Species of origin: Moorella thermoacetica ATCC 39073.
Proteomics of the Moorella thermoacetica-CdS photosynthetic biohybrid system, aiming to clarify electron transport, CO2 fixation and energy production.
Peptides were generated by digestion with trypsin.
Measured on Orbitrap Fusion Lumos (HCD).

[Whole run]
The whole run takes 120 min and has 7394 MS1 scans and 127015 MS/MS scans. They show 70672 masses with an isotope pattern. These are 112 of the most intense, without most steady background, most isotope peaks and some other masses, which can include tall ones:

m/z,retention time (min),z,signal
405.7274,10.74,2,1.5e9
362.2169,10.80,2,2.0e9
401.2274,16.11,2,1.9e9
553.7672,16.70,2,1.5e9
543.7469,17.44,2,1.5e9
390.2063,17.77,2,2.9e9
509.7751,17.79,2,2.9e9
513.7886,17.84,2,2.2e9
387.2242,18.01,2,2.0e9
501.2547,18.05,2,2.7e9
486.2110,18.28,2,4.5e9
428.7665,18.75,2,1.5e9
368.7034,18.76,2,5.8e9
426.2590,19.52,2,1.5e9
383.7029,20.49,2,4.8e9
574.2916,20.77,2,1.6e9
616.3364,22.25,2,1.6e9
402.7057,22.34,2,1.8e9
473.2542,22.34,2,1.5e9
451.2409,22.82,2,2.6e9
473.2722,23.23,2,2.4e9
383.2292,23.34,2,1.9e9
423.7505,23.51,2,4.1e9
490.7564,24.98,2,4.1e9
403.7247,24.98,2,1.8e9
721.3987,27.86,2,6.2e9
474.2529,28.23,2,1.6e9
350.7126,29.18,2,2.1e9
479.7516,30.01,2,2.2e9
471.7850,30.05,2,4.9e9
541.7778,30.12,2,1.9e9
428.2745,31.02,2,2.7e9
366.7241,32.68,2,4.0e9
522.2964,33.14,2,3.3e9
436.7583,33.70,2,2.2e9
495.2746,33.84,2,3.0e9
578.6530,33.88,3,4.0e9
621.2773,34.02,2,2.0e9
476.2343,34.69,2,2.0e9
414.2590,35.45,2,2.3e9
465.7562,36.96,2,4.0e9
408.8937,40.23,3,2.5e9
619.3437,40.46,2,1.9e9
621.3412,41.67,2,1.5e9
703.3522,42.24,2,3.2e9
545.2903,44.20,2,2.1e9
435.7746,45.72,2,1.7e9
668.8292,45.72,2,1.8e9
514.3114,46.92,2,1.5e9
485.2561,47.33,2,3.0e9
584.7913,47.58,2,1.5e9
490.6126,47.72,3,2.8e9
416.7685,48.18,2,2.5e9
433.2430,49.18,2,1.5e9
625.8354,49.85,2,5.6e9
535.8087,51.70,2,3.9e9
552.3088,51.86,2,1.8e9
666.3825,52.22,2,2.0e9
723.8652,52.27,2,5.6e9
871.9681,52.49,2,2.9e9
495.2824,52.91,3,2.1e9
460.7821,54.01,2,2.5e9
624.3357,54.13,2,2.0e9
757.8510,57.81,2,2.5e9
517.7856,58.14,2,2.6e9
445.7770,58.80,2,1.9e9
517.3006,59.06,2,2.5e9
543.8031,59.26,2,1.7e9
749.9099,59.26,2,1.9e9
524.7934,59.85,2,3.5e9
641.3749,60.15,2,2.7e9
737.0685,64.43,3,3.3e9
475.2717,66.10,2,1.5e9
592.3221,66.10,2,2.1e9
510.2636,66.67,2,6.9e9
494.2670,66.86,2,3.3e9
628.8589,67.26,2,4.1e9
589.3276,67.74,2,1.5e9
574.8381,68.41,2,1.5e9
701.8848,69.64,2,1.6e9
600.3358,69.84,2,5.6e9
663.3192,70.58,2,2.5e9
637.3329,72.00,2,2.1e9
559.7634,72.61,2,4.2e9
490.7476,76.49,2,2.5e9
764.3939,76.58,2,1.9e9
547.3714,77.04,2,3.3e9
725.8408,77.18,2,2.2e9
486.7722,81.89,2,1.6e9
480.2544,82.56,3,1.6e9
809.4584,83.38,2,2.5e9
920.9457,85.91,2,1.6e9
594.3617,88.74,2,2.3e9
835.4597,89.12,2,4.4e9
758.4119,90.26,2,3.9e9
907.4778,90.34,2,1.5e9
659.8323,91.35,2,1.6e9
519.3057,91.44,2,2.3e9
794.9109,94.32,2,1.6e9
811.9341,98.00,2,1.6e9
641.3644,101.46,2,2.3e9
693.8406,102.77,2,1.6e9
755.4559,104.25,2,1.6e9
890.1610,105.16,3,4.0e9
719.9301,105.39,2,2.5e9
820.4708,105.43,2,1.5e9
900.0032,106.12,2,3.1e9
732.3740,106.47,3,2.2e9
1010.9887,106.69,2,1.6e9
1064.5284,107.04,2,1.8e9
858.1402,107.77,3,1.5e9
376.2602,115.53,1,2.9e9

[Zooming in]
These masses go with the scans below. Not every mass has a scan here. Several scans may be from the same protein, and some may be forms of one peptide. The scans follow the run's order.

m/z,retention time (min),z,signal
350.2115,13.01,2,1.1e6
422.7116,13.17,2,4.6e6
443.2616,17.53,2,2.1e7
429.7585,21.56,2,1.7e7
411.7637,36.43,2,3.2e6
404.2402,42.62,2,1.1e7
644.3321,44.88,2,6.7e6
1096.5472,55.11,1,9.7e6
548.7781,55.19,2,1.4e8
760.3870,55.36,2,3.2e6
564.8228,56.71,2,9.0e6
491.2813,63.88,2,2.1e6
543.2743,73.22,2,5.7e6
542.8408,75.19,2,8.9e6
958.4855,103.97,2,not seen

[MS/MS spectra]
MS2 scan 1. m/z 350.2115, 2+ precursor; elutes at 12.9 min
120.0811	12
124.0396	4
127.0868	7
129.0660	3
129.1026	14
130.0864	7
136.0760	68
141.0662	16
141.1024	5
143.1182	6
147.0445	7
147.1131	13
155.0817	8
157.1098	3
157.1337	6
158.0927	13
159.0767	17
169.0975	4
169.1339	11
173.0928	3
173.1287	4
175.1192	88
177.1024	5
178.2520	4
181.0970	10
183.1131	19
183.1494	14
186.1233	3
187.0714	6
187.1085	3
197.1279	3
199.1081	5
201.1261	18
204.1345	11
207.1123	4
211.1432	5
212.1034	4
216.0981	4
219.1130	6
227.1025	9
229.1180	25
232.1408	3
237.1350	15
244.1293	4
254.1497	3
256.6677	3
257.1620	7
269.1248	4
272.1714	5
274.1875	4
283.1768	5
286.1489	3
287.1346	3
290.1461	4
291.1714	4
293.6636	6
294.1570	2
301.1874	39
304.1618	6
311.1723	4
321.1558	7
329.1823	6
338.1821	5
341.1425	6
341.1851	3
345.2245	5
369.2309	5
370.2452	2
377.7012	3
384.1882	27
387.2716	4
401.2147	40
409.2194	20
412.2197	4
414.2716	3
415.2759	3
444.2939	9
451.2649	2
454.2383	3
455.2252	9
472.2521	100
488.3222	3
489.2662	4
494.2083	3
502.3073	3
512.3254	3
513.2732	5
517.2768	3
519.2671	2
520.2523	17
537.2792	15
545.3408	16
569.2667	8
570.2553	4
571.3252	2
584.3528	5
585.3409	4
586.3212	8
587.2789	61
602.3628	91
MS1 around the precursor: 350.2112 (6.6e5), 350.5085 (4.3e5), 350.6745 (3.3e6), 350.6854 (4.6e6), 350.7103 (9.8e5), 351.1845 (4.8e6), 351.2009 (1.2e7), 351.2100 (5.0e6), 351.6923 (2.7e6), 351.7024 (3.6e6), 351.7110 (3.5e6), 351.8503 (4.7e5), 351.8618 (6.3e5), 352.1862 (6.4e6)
Annotated peaks:
- y(6), 602.3628
- y(1), 175.1192
- y(5), 545.3408
- y(1)-NH3, 158.0927
- b(2), 155.0817
- a(2), 127.0868
- y(2)-NH3, 257.1620
- internal-GGTL, 329.1823
- y(6)-H2O, 584.3528
- internal-GGT, 216.0981
- y(2), 274.1875
- y(3), 387.2716
- b(3), 212.1034
- y(6)-NH3, 585.3409
- y(1)-H2O, 157.1098
- y(4), 488.3222
- y(3)-NH3, 370.2452
Sequence: PGGTLVR
Estimated confidence: almost certain, 99%
Protein: DNA mismatch repair protein MutL (mutL, Q2RJG1)

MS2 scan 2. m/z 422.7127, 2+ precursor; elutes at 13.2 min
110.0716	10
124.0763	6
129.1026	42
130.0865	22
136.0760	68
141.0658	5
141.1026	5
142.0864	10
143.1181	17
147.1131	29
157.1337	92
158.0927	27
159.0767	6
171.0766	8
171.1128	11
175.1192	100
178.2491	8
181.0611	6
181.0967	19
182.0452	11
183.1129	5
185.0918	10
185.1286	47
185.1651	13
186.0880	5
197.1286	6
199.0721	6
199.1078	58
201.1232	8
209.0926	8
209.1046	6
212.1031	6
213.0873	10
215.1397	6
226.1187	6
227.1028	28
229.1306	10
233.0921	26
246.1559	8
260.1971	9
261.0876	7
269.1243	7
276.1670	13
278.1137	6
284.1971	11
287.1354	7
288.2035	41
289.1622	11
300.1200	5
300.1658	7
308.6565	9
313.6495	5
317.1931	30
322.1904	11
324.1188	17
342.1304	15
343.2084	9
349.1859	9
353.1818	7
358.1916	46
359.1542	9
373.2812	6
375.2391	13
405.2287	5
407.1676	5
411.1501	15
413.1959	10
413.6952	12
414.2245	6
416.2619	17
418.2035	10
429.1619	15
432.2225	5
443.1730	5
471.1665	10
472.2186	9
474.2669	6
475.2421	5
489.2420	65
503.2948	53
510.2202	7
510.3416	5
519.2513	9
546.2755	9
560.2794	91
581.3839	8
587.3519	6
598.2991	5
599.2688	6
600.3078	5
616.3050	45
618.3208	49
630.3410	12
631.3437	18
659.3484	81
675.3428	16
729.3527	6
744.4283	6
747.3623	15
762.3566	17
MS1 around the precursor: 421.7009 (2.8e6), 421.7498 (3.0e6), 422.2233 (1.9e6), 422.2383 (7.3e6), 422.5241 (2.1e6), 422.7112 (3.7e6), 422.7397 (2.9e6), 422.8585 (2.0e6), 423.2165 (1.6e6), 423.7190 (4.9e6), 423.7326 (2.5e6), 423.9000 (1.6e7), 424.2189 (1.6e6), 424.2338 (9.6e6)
Annotated peaks:
- y(1), 175.1192
- a(2), 199.1078
- y(4), 503.2948
- y(5), 618.3208
- y(6)²⁺, 358.1916
- b(2), 227.1028
- y(1)-NH3, 158.0927
- b(3)-H2O, 324.1188
- b(3), 342.1304
- y(2)-NH3, 229.1306
- y(6)-H2O²⁺, 349.1859
- y(2), 246.1559
- b(2)-H2O, 209.0926
- b(5), 599.2688
- y(5)-H2O, 600.3078
Sequence: EPDKQ(deam)AR
Estimated confidence: almost certain, 98%
Protein: DNA mismatch repair protein MutL (mutL, Q2RJG1)

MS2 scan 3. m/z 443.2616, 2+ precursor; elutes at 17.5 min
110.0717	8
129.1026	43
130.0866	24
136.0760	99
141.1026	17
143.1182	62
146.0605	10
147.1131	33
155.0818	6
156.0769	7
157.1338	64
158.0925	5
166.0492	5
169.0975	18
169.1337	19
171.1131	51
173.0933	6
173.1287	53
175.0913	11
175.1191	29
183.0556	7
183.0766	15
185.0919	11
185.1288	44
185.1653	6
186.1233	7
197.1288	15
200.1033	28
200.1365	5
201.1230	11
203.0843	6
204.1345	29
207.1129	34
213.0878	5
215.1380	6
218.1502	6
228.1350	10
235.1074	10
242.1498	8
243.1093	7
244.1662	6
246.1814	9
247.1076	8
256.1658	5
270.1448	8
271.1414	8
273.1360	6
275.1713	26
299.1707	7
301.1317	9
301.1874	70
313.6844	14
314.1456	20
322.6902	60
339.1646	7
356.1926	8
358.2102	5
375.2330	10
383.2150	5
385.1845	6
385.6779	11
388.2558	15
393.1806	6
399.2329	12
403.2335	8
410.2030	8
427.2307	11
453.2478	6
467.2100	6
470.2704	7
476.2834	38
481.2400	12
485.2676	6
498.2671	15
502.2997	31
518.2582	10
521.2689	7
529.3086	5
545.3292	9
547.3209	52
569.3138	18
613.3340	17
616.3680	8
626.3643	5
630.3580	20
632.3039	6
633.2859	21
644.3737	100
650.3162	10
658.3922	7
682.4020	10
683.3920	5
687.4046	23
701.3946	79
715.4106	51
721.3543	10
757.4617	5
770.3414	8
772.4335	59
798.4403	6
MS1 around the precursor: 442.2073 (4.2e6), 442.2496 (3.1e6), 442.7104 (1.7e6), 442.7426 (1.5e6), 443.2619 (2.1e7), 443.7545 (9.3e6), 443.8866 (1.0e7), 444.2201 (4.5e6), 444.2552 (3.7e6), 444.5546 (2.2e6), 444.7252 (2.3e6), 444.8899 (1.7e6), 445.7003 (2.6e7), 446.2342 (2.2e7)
Annotated peaks:
- y(6), 644.3737
- a(2), 143.1182
- y(6)²⁺, 322.6902
- y(5), 547.3209
- b(2), 171.1131
- y(7), 715.4106
- y(4), 476.2834
- y(1), 175.1191
- y(6)-H2O²⁺, 313.6844
- y(8)-NH3²⁺, 399.2329
- y(3), 375.2330
- b(3), 242.1498
- internal-PAT, 270.1448
- y(5)-H2O, 529.3086
- y(1)-NH3, 158.0925
- y(6)-H2O, 626.3643
- y(7)²⁺, 358.2102
Sequence: AVAPATISR
Estimated confidence: almost certain, 99%
Protein: DNA mismatch repair protein MutL (mutL, Q2RJG1)
Likely also present: YAEGYPGK, 2+, precursor 442.71. Ions: y(1) 147.1131, y(2) 204.1345, b(2) 235.1074, y(3) 301.1874, y(5) 521.2689, y(6) 650.3162, y(7) 721.3543

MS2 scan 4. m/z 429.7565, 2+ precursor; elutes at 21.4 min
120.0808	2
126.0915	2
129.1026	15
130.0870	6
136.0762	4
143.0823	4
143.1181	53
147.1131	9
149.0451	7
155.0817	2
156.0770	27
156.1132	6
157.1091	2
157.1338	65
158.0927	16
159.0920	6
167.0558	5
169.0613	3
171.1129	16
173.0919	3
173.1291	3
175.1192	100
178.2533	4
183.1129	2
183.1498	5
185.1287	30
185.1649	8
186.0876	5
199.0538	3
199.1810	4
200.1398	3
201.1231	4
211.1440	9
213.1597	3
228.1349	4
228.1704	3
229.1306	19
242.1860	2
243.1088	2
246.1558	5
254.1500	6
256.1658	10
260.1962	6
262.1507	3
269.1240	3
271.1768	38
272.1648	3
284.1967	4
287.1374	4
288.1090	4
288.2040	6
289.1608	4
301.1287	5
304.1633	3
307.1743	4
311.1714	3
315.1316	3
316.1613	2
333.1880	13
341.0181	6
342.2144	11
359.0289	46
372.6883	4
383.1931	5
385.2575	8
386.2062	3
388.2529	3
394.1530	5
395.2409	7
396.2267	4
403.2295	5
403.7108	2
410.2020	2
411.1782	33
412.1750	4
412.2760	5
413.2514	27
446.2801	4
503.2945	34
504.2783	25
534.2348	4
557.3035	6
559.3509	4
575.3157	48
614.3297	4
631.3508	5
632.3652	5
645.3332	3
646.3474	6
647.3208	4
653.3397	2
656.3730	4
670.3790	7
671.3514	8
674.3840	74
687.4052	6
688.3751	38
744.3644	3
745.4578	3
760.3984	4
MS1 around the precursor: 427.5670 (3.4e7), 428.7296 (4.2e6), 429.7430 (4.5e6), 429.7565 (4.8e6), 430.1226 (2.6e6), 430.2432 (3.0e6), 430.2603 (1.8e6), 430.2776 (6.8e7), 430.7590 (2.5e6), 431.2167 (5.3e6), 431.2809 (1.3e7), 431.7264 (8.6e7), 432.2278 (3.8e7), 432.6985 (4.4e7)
Annotated peaks:
- y(1), 175.1192
- y(6), 674.3840
- a(2), 157.1338
- y(5), 575.3157
- b(2), 185.1287
- y(4), 504.2783
- y(1)-NH3, 158.0927
- y(5)-H2O, 557.3035
- y(3), 403.2295
- y(2)-NH3, 287.1374
- b(3), 284.1967
- y(6)-H2O, 656.3730
- y(2), 304.1633
- y(3)-NH3, 386.2062
- y(1)-H2O, 157.1091
Sequence: AIVATVER
Estimated confidence: almost certain, 99%
Protein: DNA mismatch repair protein MutL (mutL, Q2RJG1)

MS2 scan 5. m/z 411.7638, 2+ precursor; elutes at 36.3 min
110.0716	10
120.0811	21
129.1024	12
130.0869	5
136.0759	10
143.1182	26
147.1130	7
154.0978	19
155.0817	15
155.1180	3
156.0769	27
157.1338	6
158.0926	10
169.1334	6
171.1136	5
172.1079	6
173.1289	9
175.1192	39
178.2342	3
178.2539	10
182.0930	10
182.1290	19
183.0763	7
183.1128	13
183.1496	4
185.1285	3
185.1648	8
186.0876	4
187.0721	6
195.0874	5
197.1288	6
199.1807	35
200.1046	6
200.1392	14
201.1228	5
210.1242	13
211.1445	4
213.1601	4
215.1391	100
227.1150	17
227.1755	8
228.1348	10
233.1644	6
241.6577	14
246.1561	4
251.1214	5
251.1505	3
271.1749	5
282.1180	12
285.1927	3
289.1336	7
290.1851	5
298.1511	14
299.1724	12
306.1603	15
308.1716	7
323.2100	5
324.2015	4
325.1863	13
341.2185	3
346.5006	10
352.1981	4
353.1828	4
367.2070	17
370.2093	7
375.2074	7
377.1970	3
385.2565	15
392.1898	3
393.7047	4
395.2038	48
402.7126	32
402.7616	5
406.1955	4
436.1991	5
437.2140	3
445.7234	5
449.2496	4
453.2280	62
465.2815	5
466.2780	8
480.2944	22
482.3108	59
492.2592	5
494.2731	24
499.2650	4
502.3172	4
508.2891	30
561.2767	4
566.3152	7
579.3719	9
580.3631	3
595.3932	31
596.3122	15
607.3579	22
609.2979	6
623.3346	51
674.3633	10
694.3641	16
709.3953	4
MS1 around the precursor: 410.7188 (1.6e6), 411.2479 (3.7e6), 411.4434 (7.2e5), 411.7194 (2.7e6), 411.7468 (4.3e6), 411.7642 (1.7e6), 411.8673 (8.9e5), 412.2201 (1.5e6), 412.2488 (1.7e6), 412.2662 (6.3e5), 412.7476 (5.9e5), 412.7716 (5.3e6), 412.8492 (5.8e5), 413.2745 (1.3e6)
Annotated peaks:
- y(4), 482.3108
- y(1), 175.1192
- y(5), 595.3932
- y(3), 385.2565
- a(2), 200.1392
- y(4)²⁺, 241.6577
- b(2)-H2O, 210.1242
- b(2), 228.1348
- y(1)-NH3, 158.0926
- b(3)-H2O, 323.2100
- parent-H2O²⁺, 402.7616
- y(4)-NH3, 465.2815
- y(2)-NH3, 271.1749
- b(3), 341.2185
Sequence: QVLPPLR
Estimated confidence: highly likely, 85%
Protein: DNA mismatch repair protein MutL (mutL, Q2RJG1)
Likely also present: QAGIFMR, 2+, precursor 411.72. Ions: b(2) 200.1046, y(2) 306.1603, b(4) 370.2093, y(3) 453.2280, y(4) 566.3152, y(5) 623.3346

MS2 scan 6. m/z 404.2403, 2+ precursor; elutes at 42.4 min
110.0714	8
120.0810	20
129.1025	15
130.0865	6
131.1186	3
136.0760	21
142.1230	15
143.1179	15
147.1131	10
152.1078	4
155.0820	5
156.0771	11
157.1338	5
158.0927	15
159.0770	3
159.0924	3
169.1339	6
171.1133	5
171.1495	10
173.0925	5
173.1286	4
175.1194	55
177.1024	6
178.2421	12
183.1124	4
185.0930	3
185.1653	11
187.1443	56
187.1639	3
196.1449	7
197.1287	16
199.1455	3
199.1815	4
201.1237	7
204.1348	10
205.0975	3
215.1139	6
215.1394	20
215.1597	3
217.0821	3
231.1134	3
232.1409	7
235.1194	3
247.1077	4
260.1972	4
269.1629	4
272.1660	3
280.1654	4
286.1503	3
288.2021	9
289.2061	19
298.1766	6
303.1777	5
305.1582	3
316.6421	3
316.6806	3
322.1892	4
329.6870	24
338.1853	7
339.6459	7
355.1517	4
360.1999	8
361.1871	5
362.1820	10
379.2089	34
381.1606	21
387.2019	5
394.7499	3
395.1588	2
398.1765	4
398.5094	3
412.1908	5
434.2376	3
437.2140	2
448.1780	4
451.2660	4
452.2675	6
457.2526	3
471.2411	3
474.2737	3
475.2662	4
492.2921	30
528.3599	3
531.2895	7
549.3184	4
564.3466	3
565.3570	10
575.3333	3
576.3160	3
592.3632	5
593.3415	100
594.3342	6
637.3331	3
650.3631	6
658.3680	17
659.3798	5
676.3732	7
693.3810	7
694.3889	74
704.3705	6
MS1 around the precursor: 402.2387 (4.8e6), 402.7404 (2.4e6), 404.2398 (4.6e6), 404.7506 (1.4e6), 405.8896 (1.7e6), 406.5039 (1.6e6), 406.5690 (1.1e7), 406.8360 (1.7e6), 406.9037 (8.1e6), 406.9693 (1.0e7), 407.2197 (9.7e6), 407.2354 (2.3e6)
Annotated peaks:
- y(5), 593.3415
- y(6), 694.3889
- a(2), 187.1443
- y(1), 175.1194
- y(3), 379.2089
- y(4), 492.2921
- imm(F), 120.0810
- b(2), 215.1394
- b(2)-H2O, 197.1287
- y(1)-NH3, 158.0927
- internal-LG-CO, 143.1179
- y(3)-NH3, 362.1820
- y(6)-H2O, 676.3732
- b(3)-H2O, 298.1766
- internal-GF-CO, 177.1024
- internal-LG, 171.1133
- y(2), 322.1892
- y(4)-NH3, 475.2662
- y(5)-NH3, 576.3160
- y(2)-NH3, 305.1582
- internal-GF, 205.0975
- y(5)-H2O, 575.3333
Sequence: ITTLGFR
Estimated confidence: almost certain, 99%
Protein: DNA mismatch repair protein MutL (mutL, Q2RJG1)

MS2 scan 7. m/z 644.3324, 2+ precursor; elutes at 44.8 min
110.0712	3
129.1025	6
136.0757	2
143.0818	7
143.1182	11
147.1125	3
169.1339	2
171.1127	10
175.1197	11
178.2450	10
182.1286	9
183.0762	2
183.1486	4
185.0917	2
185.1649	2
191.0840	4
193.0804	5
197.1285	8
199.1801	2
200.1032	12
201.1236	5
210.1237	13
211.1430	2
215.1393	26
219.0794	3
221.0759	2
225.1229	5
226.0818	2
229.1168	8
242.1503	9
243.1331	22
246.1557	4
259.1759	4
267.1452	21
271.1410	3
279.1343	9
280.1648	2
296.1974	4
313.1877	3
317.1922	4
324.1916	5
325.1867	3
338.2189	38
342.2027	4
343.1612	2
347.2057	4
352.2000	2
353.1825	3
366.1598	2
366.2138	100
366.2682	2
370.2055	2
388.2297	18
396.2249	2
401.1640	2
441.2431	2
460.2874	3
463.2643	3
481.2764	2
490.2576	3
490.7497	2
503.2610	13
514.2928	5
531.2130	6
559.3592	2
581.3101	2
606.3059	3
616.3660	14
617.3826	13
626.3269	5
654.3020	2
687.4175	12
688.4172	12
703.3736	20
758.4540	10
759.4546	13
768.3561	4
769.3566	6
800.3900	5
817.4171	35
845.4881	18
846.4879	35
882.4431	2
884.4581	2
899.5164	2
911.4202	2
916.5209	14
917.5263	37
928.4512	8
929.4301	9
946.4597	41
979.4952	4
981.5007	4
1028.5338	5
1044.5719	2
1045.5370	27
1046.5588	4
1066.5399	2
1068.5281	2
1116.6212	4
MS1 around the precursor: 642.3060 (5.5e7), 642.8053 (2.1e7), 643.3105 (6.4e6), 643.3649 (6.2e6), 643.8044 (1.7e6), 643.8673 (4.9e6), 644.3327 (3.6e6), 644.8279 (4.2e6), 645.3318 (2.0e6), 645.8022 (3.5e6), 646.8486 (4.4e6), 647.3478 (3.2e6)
Annotated peaks:
- y(9), 946.4597
- y(8), 817.4171
- y(10), 1045.5370
- a(2), 215.1393
- b(2), 243.1331
- y(7), 703.3736
- y(4), 388.2297
- y(5), 503.2610
- y(1), 175.1197
- y(9)-NH3, 929.4301
- y(9)-H2O, 928.4512
- b(3)-H2O, 324.1916
- b(2)-H2O, 225.1229
- y(8)-NH3, 800.3900
- y(2), 246.1557
- y(3), 317.1922
- b(3), 342.2027
- internal-VEN, 343.1612
- b(6)-H2O, 654.3020
Sequence: ELVENSLDAAAR
Estimated confidence: almost certain, 99%
Protein: DNA mismatch repair protein MutL (mutL, Q2RJG1)
Likely also present: GLAQASAAGVITAR, 2+, precursor 643.37. Ions: b(2) 171.1127, b(3) 242.1503, y(3) 347.2057, b(5) 441.2431, y(4) 460.2874, y(5) 559.3592, y(7) 687.4175, y(8) 758.4540, y(9) 845.4881, y(10) 916.5209

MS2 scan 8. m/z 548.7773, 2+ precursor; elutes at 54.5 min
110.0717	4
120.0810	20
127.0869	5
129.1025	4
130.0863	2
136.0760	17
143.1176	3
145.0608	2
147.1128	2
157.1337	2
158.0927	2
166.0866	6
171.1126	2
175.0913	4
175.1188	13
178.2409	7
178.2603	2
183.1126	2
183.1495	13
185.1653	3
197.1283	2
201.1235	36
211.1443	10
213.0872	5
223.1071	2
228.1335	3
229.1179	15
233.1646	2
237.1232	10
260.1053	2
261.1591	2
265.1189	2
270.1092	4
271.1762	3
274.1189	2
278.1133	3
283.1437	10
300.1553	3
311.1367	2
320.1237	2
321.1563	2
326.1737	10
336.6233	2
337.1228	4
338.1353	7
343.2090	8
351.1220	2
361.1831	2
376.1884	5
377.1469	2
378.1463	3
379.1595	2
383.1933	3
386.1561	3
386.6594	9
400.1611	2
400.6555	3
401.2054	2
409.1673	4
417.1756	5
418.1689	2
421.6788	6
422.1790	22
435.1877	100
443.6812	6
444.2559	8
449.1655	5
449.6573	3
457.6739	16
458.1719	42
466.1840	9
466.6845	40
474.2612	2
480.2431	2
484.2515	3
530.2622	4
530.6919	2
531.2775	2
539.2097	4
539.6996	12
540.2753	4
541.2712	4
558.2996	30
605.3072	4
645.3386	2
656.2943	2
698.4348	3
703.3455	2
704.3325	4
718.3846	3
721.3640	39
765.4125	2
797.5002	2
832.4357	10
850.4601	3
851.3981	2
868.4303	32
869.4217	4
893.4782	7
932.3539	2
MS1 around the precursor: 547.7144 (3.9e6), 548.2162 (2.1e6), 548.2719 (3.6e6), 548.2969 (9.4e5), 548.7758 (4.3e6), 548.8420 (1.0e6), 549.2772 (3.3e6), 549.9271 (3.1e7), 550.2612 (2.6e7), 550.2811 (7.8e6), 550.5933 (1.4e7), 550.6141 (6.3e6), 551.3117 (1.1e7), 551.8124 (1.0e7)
Annotated peaks:
- y(6), 721.3640
- a(2), 201.1235
- y(7), 868.4303
- y(5), 558.2996
- imm(F), 120.0810
- imm(Y), 136.0760
- b(2), 229.1179
- y(1), 175.1188
- y(4), 444.2559
- y(3), 343.2090
- b(3), 376.1884
- y(6)-NH3, 704.3325
- y(5)-NH3, 541.2712
- internal-YNT, 379.1595
- y(6)²⁺, 361.1831
- y(6)-H2O, 703.3455
- y(1)-NH3, 158.0927
- b(7), 851.3981
Sequence: DLFYNTPAR
Estimated confidence: almost certain, 98%
Protein: DNA mismatch repair protein MutL (mutL, Q2RJG1)
Likely also present: AMGATALFGEK, 2+, precursor 548.28. Ions: y(1) 147.1128, b(3) 260.1053, y(4) 480.2431, y(7) 765.4125, y(9) 893.4782

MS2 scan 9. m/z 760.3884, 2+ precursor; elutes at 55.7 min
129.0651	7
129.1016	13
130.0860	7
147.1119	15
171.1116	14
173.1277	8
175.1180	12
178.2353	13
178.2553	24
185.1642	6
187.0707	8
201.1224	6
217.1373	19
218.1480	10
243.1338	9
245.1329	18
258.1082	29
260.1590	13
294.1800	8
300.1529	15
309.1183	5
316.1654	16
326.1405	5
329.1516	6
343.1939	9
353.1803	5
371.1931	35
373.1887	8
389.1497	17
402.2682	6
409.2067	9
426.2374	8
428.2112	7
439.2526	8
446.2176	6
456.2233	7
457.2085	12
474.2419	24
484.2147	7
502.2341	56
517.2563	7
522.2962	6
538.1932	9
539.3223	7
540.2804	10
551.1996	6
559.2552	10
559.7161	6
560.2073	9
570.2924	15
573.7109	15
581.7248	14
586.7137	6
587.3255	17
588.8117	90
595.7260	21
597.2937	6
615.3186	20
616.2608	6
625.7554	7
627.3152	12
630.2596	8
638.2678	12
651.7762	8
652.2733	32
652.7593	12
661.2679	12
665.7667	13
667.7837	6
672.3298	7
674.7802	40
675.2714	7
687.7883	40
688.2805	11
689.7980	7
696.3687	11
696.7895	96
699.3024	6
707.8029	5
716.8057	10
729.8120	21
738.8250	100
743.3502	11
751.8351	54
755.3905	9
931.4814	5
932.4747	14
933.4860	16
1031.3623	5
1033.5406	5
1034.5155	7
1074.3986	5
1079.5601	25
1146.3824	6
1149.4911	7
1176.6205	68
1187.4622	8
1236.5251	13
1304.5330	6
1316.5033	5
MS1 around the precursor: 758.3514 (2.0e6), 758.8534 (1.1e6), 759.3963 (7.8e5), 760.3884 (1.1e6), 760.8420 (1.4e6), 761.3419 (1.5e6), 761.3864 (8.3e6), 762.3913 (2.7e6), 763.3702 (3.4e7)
Annotated peaks:
- y(10)²⁺, 588.8117
- y(10), 1176.6205
- y(9), 1079.5601
- y(11)-H2O²⁺, 615.3186
- b(11)-H2O+i, 933.4860
- y(4), 570.2924
- b(11)-H2O, 932.4747
- y(5), 627.3152
- y(1), 175.1180
- y(13)²⁺, 696.3687
- y(9)²⁺, 540.2804
- y(6), 755.3905
- b(2), 129.0651
- b(5)-H2O, 326.1405
Sequence: GAGSAPPVQQGFTFR
Estimated confidence: about even, 60%
Protein: DNA mismatch repair protein MutL (mutL, Q2RJG1), if the peptide is right

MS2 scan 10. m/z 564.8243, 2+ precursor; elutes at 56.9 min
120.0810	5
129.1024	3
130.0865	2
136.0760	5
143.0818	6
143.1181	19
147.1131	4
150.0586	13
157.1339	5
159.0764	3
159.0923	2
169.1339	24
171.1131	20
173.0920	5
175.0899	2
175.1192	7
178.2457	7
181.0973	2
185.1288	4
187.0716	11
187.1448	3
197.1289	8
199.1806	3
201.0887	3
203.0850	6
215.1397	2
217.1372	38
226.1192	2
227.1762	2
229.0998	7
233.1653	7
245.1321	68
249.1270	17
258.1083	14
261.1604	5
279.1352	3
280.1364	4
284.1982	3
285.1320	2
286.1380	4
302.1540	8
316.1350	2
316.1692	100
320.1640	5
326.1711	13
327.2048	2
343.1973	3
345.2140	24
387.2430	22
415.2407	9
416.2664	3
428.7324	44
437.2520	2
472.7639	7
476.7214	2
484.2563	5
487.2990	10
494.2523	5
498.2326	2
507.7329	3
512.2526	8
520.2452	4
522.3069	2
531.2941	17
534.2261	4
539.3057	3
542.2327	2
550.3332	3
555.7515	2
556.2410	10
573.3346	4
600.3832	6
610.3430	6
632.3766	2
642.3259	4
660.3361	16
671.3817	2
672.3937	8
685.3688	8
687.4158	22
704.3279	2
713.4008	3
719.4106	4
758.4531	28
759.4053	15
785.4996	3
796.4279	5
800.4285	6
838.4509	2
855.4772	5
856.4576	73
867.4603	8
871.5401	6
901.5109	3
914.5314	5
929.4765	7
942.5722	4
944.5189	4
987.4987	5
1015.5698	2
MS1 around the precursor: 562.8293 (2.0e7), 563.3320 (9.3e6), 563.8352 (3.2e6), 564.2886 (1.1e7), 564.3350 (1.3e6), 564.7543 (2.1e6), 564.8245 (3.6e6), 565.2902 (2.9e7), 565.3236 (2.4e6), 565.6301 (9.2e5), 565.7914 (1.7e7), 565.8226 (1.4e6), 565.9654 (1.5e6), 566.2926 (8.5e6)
Annotated peaks:
- y(8), 758.4531
- y(7), 687.4158
- b(3), 258.1083
- b(2), 187.0716
- y(5), 487.2990
- y(1), 175.1192
- y(9), 871.5401
- y(6), 600.3832
- y(10), 942.5722
- a(2), 159.0764
- y(4), 416.2664
Sequence: GEALASIAAVAR
Estimated confidence: highly likely, 90%
Protein: DNA mismatch repair protein MutL (mutL, Q2RJG1)
Likely also present: AAMPVEWPTK, 2+, precursor 565.29. Ions: b(2) 143.0818, y(1) 147.1131, y(3) 345.2140, y(4) 531.2941, y(5) 660.3361, y(6) 759.4053, y(7) 856.4576, y(8) 987.4987

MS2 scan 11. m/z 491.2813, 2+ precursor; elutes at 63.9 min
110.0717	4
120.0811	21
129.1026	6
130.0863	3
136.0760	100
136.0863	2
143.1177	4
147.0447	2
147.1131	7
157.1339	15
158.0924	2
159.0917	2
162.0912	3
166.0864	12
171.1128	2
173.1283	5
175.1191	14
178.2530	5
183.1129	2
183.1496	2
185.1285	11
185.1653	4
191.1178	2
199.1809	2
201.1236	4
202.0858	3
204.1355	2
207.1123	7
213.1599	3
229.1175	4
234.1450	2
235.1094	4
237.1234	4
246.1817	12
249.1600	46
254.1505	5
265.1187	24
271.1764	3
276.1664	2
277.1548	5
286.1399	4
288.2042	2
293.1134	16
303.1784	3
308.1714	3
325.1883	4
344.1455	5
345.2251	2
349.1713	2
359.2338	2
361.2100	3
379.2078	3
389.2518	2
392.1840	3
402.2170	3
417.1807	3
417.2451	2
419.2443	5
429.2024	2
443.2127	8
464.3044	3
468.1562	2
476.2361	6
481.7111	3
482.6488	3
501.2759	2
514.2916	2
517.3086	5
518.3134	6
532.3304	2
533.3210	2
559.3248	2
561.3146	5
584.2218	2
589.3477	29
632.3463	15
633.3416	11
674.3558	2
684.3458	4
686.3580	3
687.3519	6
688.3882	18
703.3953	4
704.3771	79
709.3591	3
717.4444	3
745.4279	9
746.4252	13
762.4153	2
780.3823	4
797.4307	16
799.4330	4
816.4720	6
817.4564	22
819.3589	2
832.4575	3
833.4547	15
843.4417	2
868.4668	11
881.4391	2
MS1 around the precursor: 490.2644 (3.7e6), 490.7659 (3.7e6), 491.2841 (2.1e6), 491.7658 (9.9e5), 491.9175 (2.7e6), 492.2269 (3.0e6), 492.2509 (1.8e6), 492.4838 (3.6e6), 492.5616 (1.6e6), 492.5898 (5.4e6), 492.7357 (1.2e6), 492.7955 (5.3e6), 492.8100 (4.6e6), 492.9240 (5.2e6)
Annotated peaks:
- b(6), 589.3477
- imm(F), 120.0811
- y(8), 797.4307
- a(2), 157.1339
- y(1), 166.0864
- y(9), 868.4668
- b(2), 185.1285
- b(9), 816.4720
- y(7), 684.3458
- y(2), 237.1234
- imm(H), 110.0717
Sequence: LALGHPGVAF
Estimated confidence: almost certain, 99%
Protein: DNA mismatch repair protein MutL (mutL, Q2RJG1)

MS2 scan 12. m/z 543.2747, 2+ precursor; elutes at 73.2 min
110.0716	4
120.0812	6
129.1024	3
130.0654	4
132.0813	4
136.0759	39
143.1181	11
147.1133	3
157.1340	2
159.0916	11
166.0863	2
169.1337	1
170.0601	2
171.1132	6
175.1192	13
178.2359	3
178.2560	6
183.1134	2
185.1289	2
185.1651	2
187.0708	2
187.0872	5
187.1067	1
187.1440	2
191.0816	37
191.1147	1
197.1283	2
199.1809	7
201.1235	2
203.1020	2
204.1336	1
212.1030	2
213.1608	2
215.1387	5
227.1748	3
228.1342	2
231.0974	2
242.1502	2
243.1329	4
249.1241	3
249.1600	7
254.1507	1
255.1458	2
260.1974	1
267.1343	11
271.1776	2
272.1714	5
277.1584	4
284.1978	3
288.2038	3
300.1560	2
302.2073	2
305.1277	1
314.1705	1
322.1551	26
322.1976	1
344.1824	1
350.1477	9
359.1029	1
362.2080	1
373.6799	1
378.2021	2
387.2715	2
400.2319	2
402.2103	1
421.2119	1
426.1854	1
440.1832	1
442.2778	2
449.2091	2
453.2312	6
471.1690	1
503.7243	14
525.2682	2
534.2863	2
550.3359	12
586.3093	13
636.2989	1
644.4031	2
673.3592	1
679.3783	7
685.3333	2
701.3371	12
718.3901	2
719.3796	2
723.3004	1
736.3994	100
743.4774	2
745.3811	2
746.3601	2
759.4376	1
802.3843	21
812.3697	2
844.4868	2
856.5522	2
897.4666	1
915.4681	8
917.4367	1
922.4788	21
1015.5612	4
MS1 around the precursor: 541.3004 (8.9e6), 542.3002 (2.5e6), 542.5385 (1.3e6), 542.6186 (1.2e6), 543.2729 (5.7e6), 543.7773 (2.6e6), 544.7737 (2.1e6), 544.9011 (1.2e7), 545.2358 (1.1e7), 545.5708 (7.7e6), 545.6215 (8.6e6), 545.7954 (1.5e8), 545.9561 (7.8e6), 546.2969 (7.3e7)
Annotated peaks:
- y(6), 736.3994
- imm(Y), 136.0759
- a(2), 322.1551
- y(7), 922.4788
- y(1), 175.1192
- y(4), 550.3359
- imm(W), 159.0916
- b(2), 350.1477
- y(5), 679.3783
- y(7)-NH3²⁺, 453.2312
- y(2), 288.2038
- y(2)-NH3, 271.1776
- y(6)-H2O, 718.3901
- internal-GE, 187.0708
- y(3), 387.2715
- internal-VL-CO, 185.1651
- y(6)-NH3, 719.3796
- internal-VL, 213.1608
Sequence: YWGEYVLR
Estimated confidence: almost certain, 99%
Protein: DNA mismatch repair protein MutL (mutL, Q2RJG1)
Likely also present: GLLTDWQPR, 2+, precursor 543.29. Ions: b(2) 171.1132, y(2) 272.1714, b(3) 284.1978, y(3) 400.2319, y(4) 586.3093, y(5) 701.3371, y(6) 802.3843, y(7) 915.4681

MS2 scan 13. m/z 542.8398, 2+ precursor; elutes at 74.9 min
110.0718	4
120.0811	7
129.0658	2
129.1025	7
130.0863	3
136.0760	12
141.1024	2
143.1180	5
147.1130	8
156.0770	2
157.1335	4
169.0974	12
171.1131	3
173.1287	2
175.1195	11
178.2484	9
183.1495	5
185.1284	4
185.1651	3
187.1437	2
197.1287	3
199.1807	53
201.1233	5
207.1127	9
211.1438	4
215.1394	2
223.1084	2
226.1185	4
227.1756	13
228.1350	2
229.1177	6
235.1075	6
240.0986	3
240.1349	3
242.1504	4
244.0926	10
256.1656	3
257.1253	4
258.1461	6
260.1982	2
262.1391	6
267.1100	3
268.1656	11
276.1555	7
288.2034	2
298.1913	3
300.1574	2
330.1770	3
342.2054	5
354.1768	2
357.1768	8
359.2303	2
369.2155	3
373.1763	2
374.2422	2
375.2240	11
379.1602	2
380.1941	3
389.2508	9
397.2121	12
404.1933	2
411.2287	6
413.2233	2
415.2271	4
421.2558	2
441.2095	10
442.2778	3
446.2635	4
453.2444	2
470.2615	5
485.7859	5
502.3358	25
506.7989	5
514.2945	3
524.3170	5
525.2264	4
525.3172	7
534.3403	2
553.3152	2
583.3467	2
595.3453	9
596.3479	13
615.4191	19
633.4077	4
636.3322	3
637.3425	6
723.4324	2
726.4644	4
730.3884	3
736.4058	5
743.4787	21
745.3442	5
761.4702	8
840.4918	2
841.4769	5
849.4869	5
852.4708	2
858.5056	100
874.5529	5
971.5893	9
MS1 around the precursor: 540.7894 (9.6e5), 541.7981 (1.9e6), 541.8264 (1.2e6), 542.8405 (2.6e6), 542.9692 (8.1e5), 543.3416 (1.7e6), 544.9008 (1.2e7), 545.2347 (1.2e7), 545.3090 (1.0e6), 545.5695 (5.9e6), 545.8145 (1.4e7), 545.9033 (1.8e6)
Annotated peaks:
- y(7), 858.5056
- a(2), 199.1807
- y(4), 502.3358
- y(6), 743.4787
- y(5), 615.4191
- b(2), 227.1756
- y(1), 175.1195
- internal-DQ, 244.0926
- y(8), 971.5893
- y(3), 389.2508
- internal-IDQ, 357.1768
- internal-ID, 229.1177
- b(4), 470.2615
- b(3), 342.2054
- internal-ID-CO, 201.1233
- y(7)-NH3, 841.4769
- internal-QI, 242.1504
- internal-IT-H2O, 197.1287
- y(2), 288.2034
- internal-IT-CO, 187.1437
- internal-IT, 215.1394
- y(7)-H2O, 840.4918
- b(5), 583.3467
Sequence: LIDQIITLR
Estimated confidence: almost certain, 99%
Protein: DNA mismatch repair protein MutL (mutL, Q2RJG1)

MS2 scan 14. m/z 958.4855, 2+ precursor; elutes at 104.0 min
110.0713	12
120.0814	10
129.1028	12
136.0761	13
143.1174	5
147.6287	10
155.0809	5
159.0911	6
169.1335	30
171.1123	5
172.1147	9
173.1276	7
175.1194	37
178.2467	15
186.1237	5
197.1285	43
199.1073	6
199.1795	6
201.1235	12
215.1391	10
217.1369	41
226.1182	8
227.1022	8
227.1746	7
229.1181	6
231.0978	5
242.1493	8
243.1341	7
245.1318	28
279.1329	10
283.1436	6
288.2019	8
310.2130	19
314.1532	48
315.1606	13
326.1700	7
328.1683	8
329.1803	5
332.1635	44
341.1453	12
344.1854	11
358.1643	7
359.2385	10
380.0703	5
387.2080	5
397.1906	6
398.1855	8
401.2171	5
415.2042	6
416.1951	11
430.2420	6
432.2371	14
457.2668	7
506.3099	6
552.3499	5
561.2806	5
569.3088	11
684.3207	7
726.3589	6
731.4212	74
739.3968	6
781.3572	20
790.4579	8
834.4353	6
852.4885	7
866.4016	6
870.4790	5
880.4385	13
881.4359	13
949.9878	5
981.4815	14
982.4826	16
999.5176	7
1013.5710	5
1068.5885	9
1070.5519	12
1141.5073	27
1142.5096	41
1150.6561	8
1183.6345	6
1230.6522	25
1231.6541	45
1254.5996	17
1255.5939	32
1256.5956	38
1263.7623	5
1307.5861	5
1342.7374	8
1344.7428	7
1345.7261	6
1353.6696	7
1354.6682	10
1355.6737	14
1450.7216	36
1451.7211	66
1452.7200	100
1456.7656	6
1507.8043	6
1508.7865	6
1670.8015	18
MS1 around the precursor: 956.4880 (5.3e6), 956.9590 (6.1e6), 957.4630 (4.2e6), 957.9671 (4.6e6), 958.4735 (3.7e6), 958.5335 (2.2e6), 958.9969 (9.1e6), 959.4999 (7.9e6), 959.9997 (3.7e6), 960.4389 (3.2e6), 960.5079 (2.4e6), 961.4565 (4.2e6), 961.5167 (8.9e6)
Annotated peaks:
- y(1), 175.1194
- y(9)-NH3, 982.4826
- a(2), 201.1235
- y(10), 1070.5519
- y(5), 569.3088
- imm(F), 120.0814
- y(9), 999.5176
- y(11), 1183.6345
- b(2), 229.1181
- y(8), 870.4790
- parent-NH3²⁺, 949.9878
- y(3), 401.2171
Sequence: EVLEDFLAESTLPAPER
Estimated confidence: more likely than not, 75%
Protein: DNA mismatch repair protein MutL (mutL, Q2RJG1), if the peptide is right
Likely also present: MLSMPVIC(cam)TVGYEAWR, 2+, precursor 956.96. Ions: b(2) 245.1318, b(3) 332.1635, y(3) 432.2371, y(4) 561.2806, y(7) 880.4385, y(8) 981.4815, y(10) 1254.5996, y(11) 1353.6696, y(12) 1450.7216

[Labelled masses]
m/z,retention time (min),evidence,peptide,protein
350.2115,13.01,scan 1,PGGTLVR,mutL
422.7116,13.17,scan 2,EPDKQ(deam)AR,mutL
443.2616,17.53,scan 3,AVAPATISR,mutL
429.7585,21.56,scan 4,AIVATVER,mutL
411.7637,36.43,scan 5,QVLPPLR,mutL
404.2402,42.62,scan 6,ITTLGFR,mutL
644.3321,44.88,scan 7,ELVENSLDAAAR,mutL
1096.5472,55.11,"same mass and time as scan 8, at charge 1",DLFYNTPAR,mutL
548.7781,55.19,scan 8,DLFYNTPAR,mutL
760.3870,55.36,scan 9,GAGSAPPVQQGFTFR (uncertain),"mutL, if the peptide is right"
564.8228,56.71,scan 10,GEALASIAAVAR,mutL
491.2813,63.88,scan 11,LALGHPGVAF,mutL
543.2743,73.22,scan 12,YWGEYVLR,mutL
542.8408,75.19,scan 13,LIDQIITLR,mutL
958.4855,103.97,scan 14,EVLEDFLAESTLPAPER (uncertain),"mutL, if the peptide is right"

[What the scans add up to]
- Scans 1, 2, 3, 4, 5, 6, 7, 8, 10, 11, 12 and 13: 12 peptides of DNA mismatch repair protein MutL (mutL, Q2RJG1). These scans cover residues 35-46, 95-113, 124-130, 154-162, 175-192, 336-344, 365-379, 433-439 and 504-512 of its 620 residues. Scans 9 and 14 may belong here too.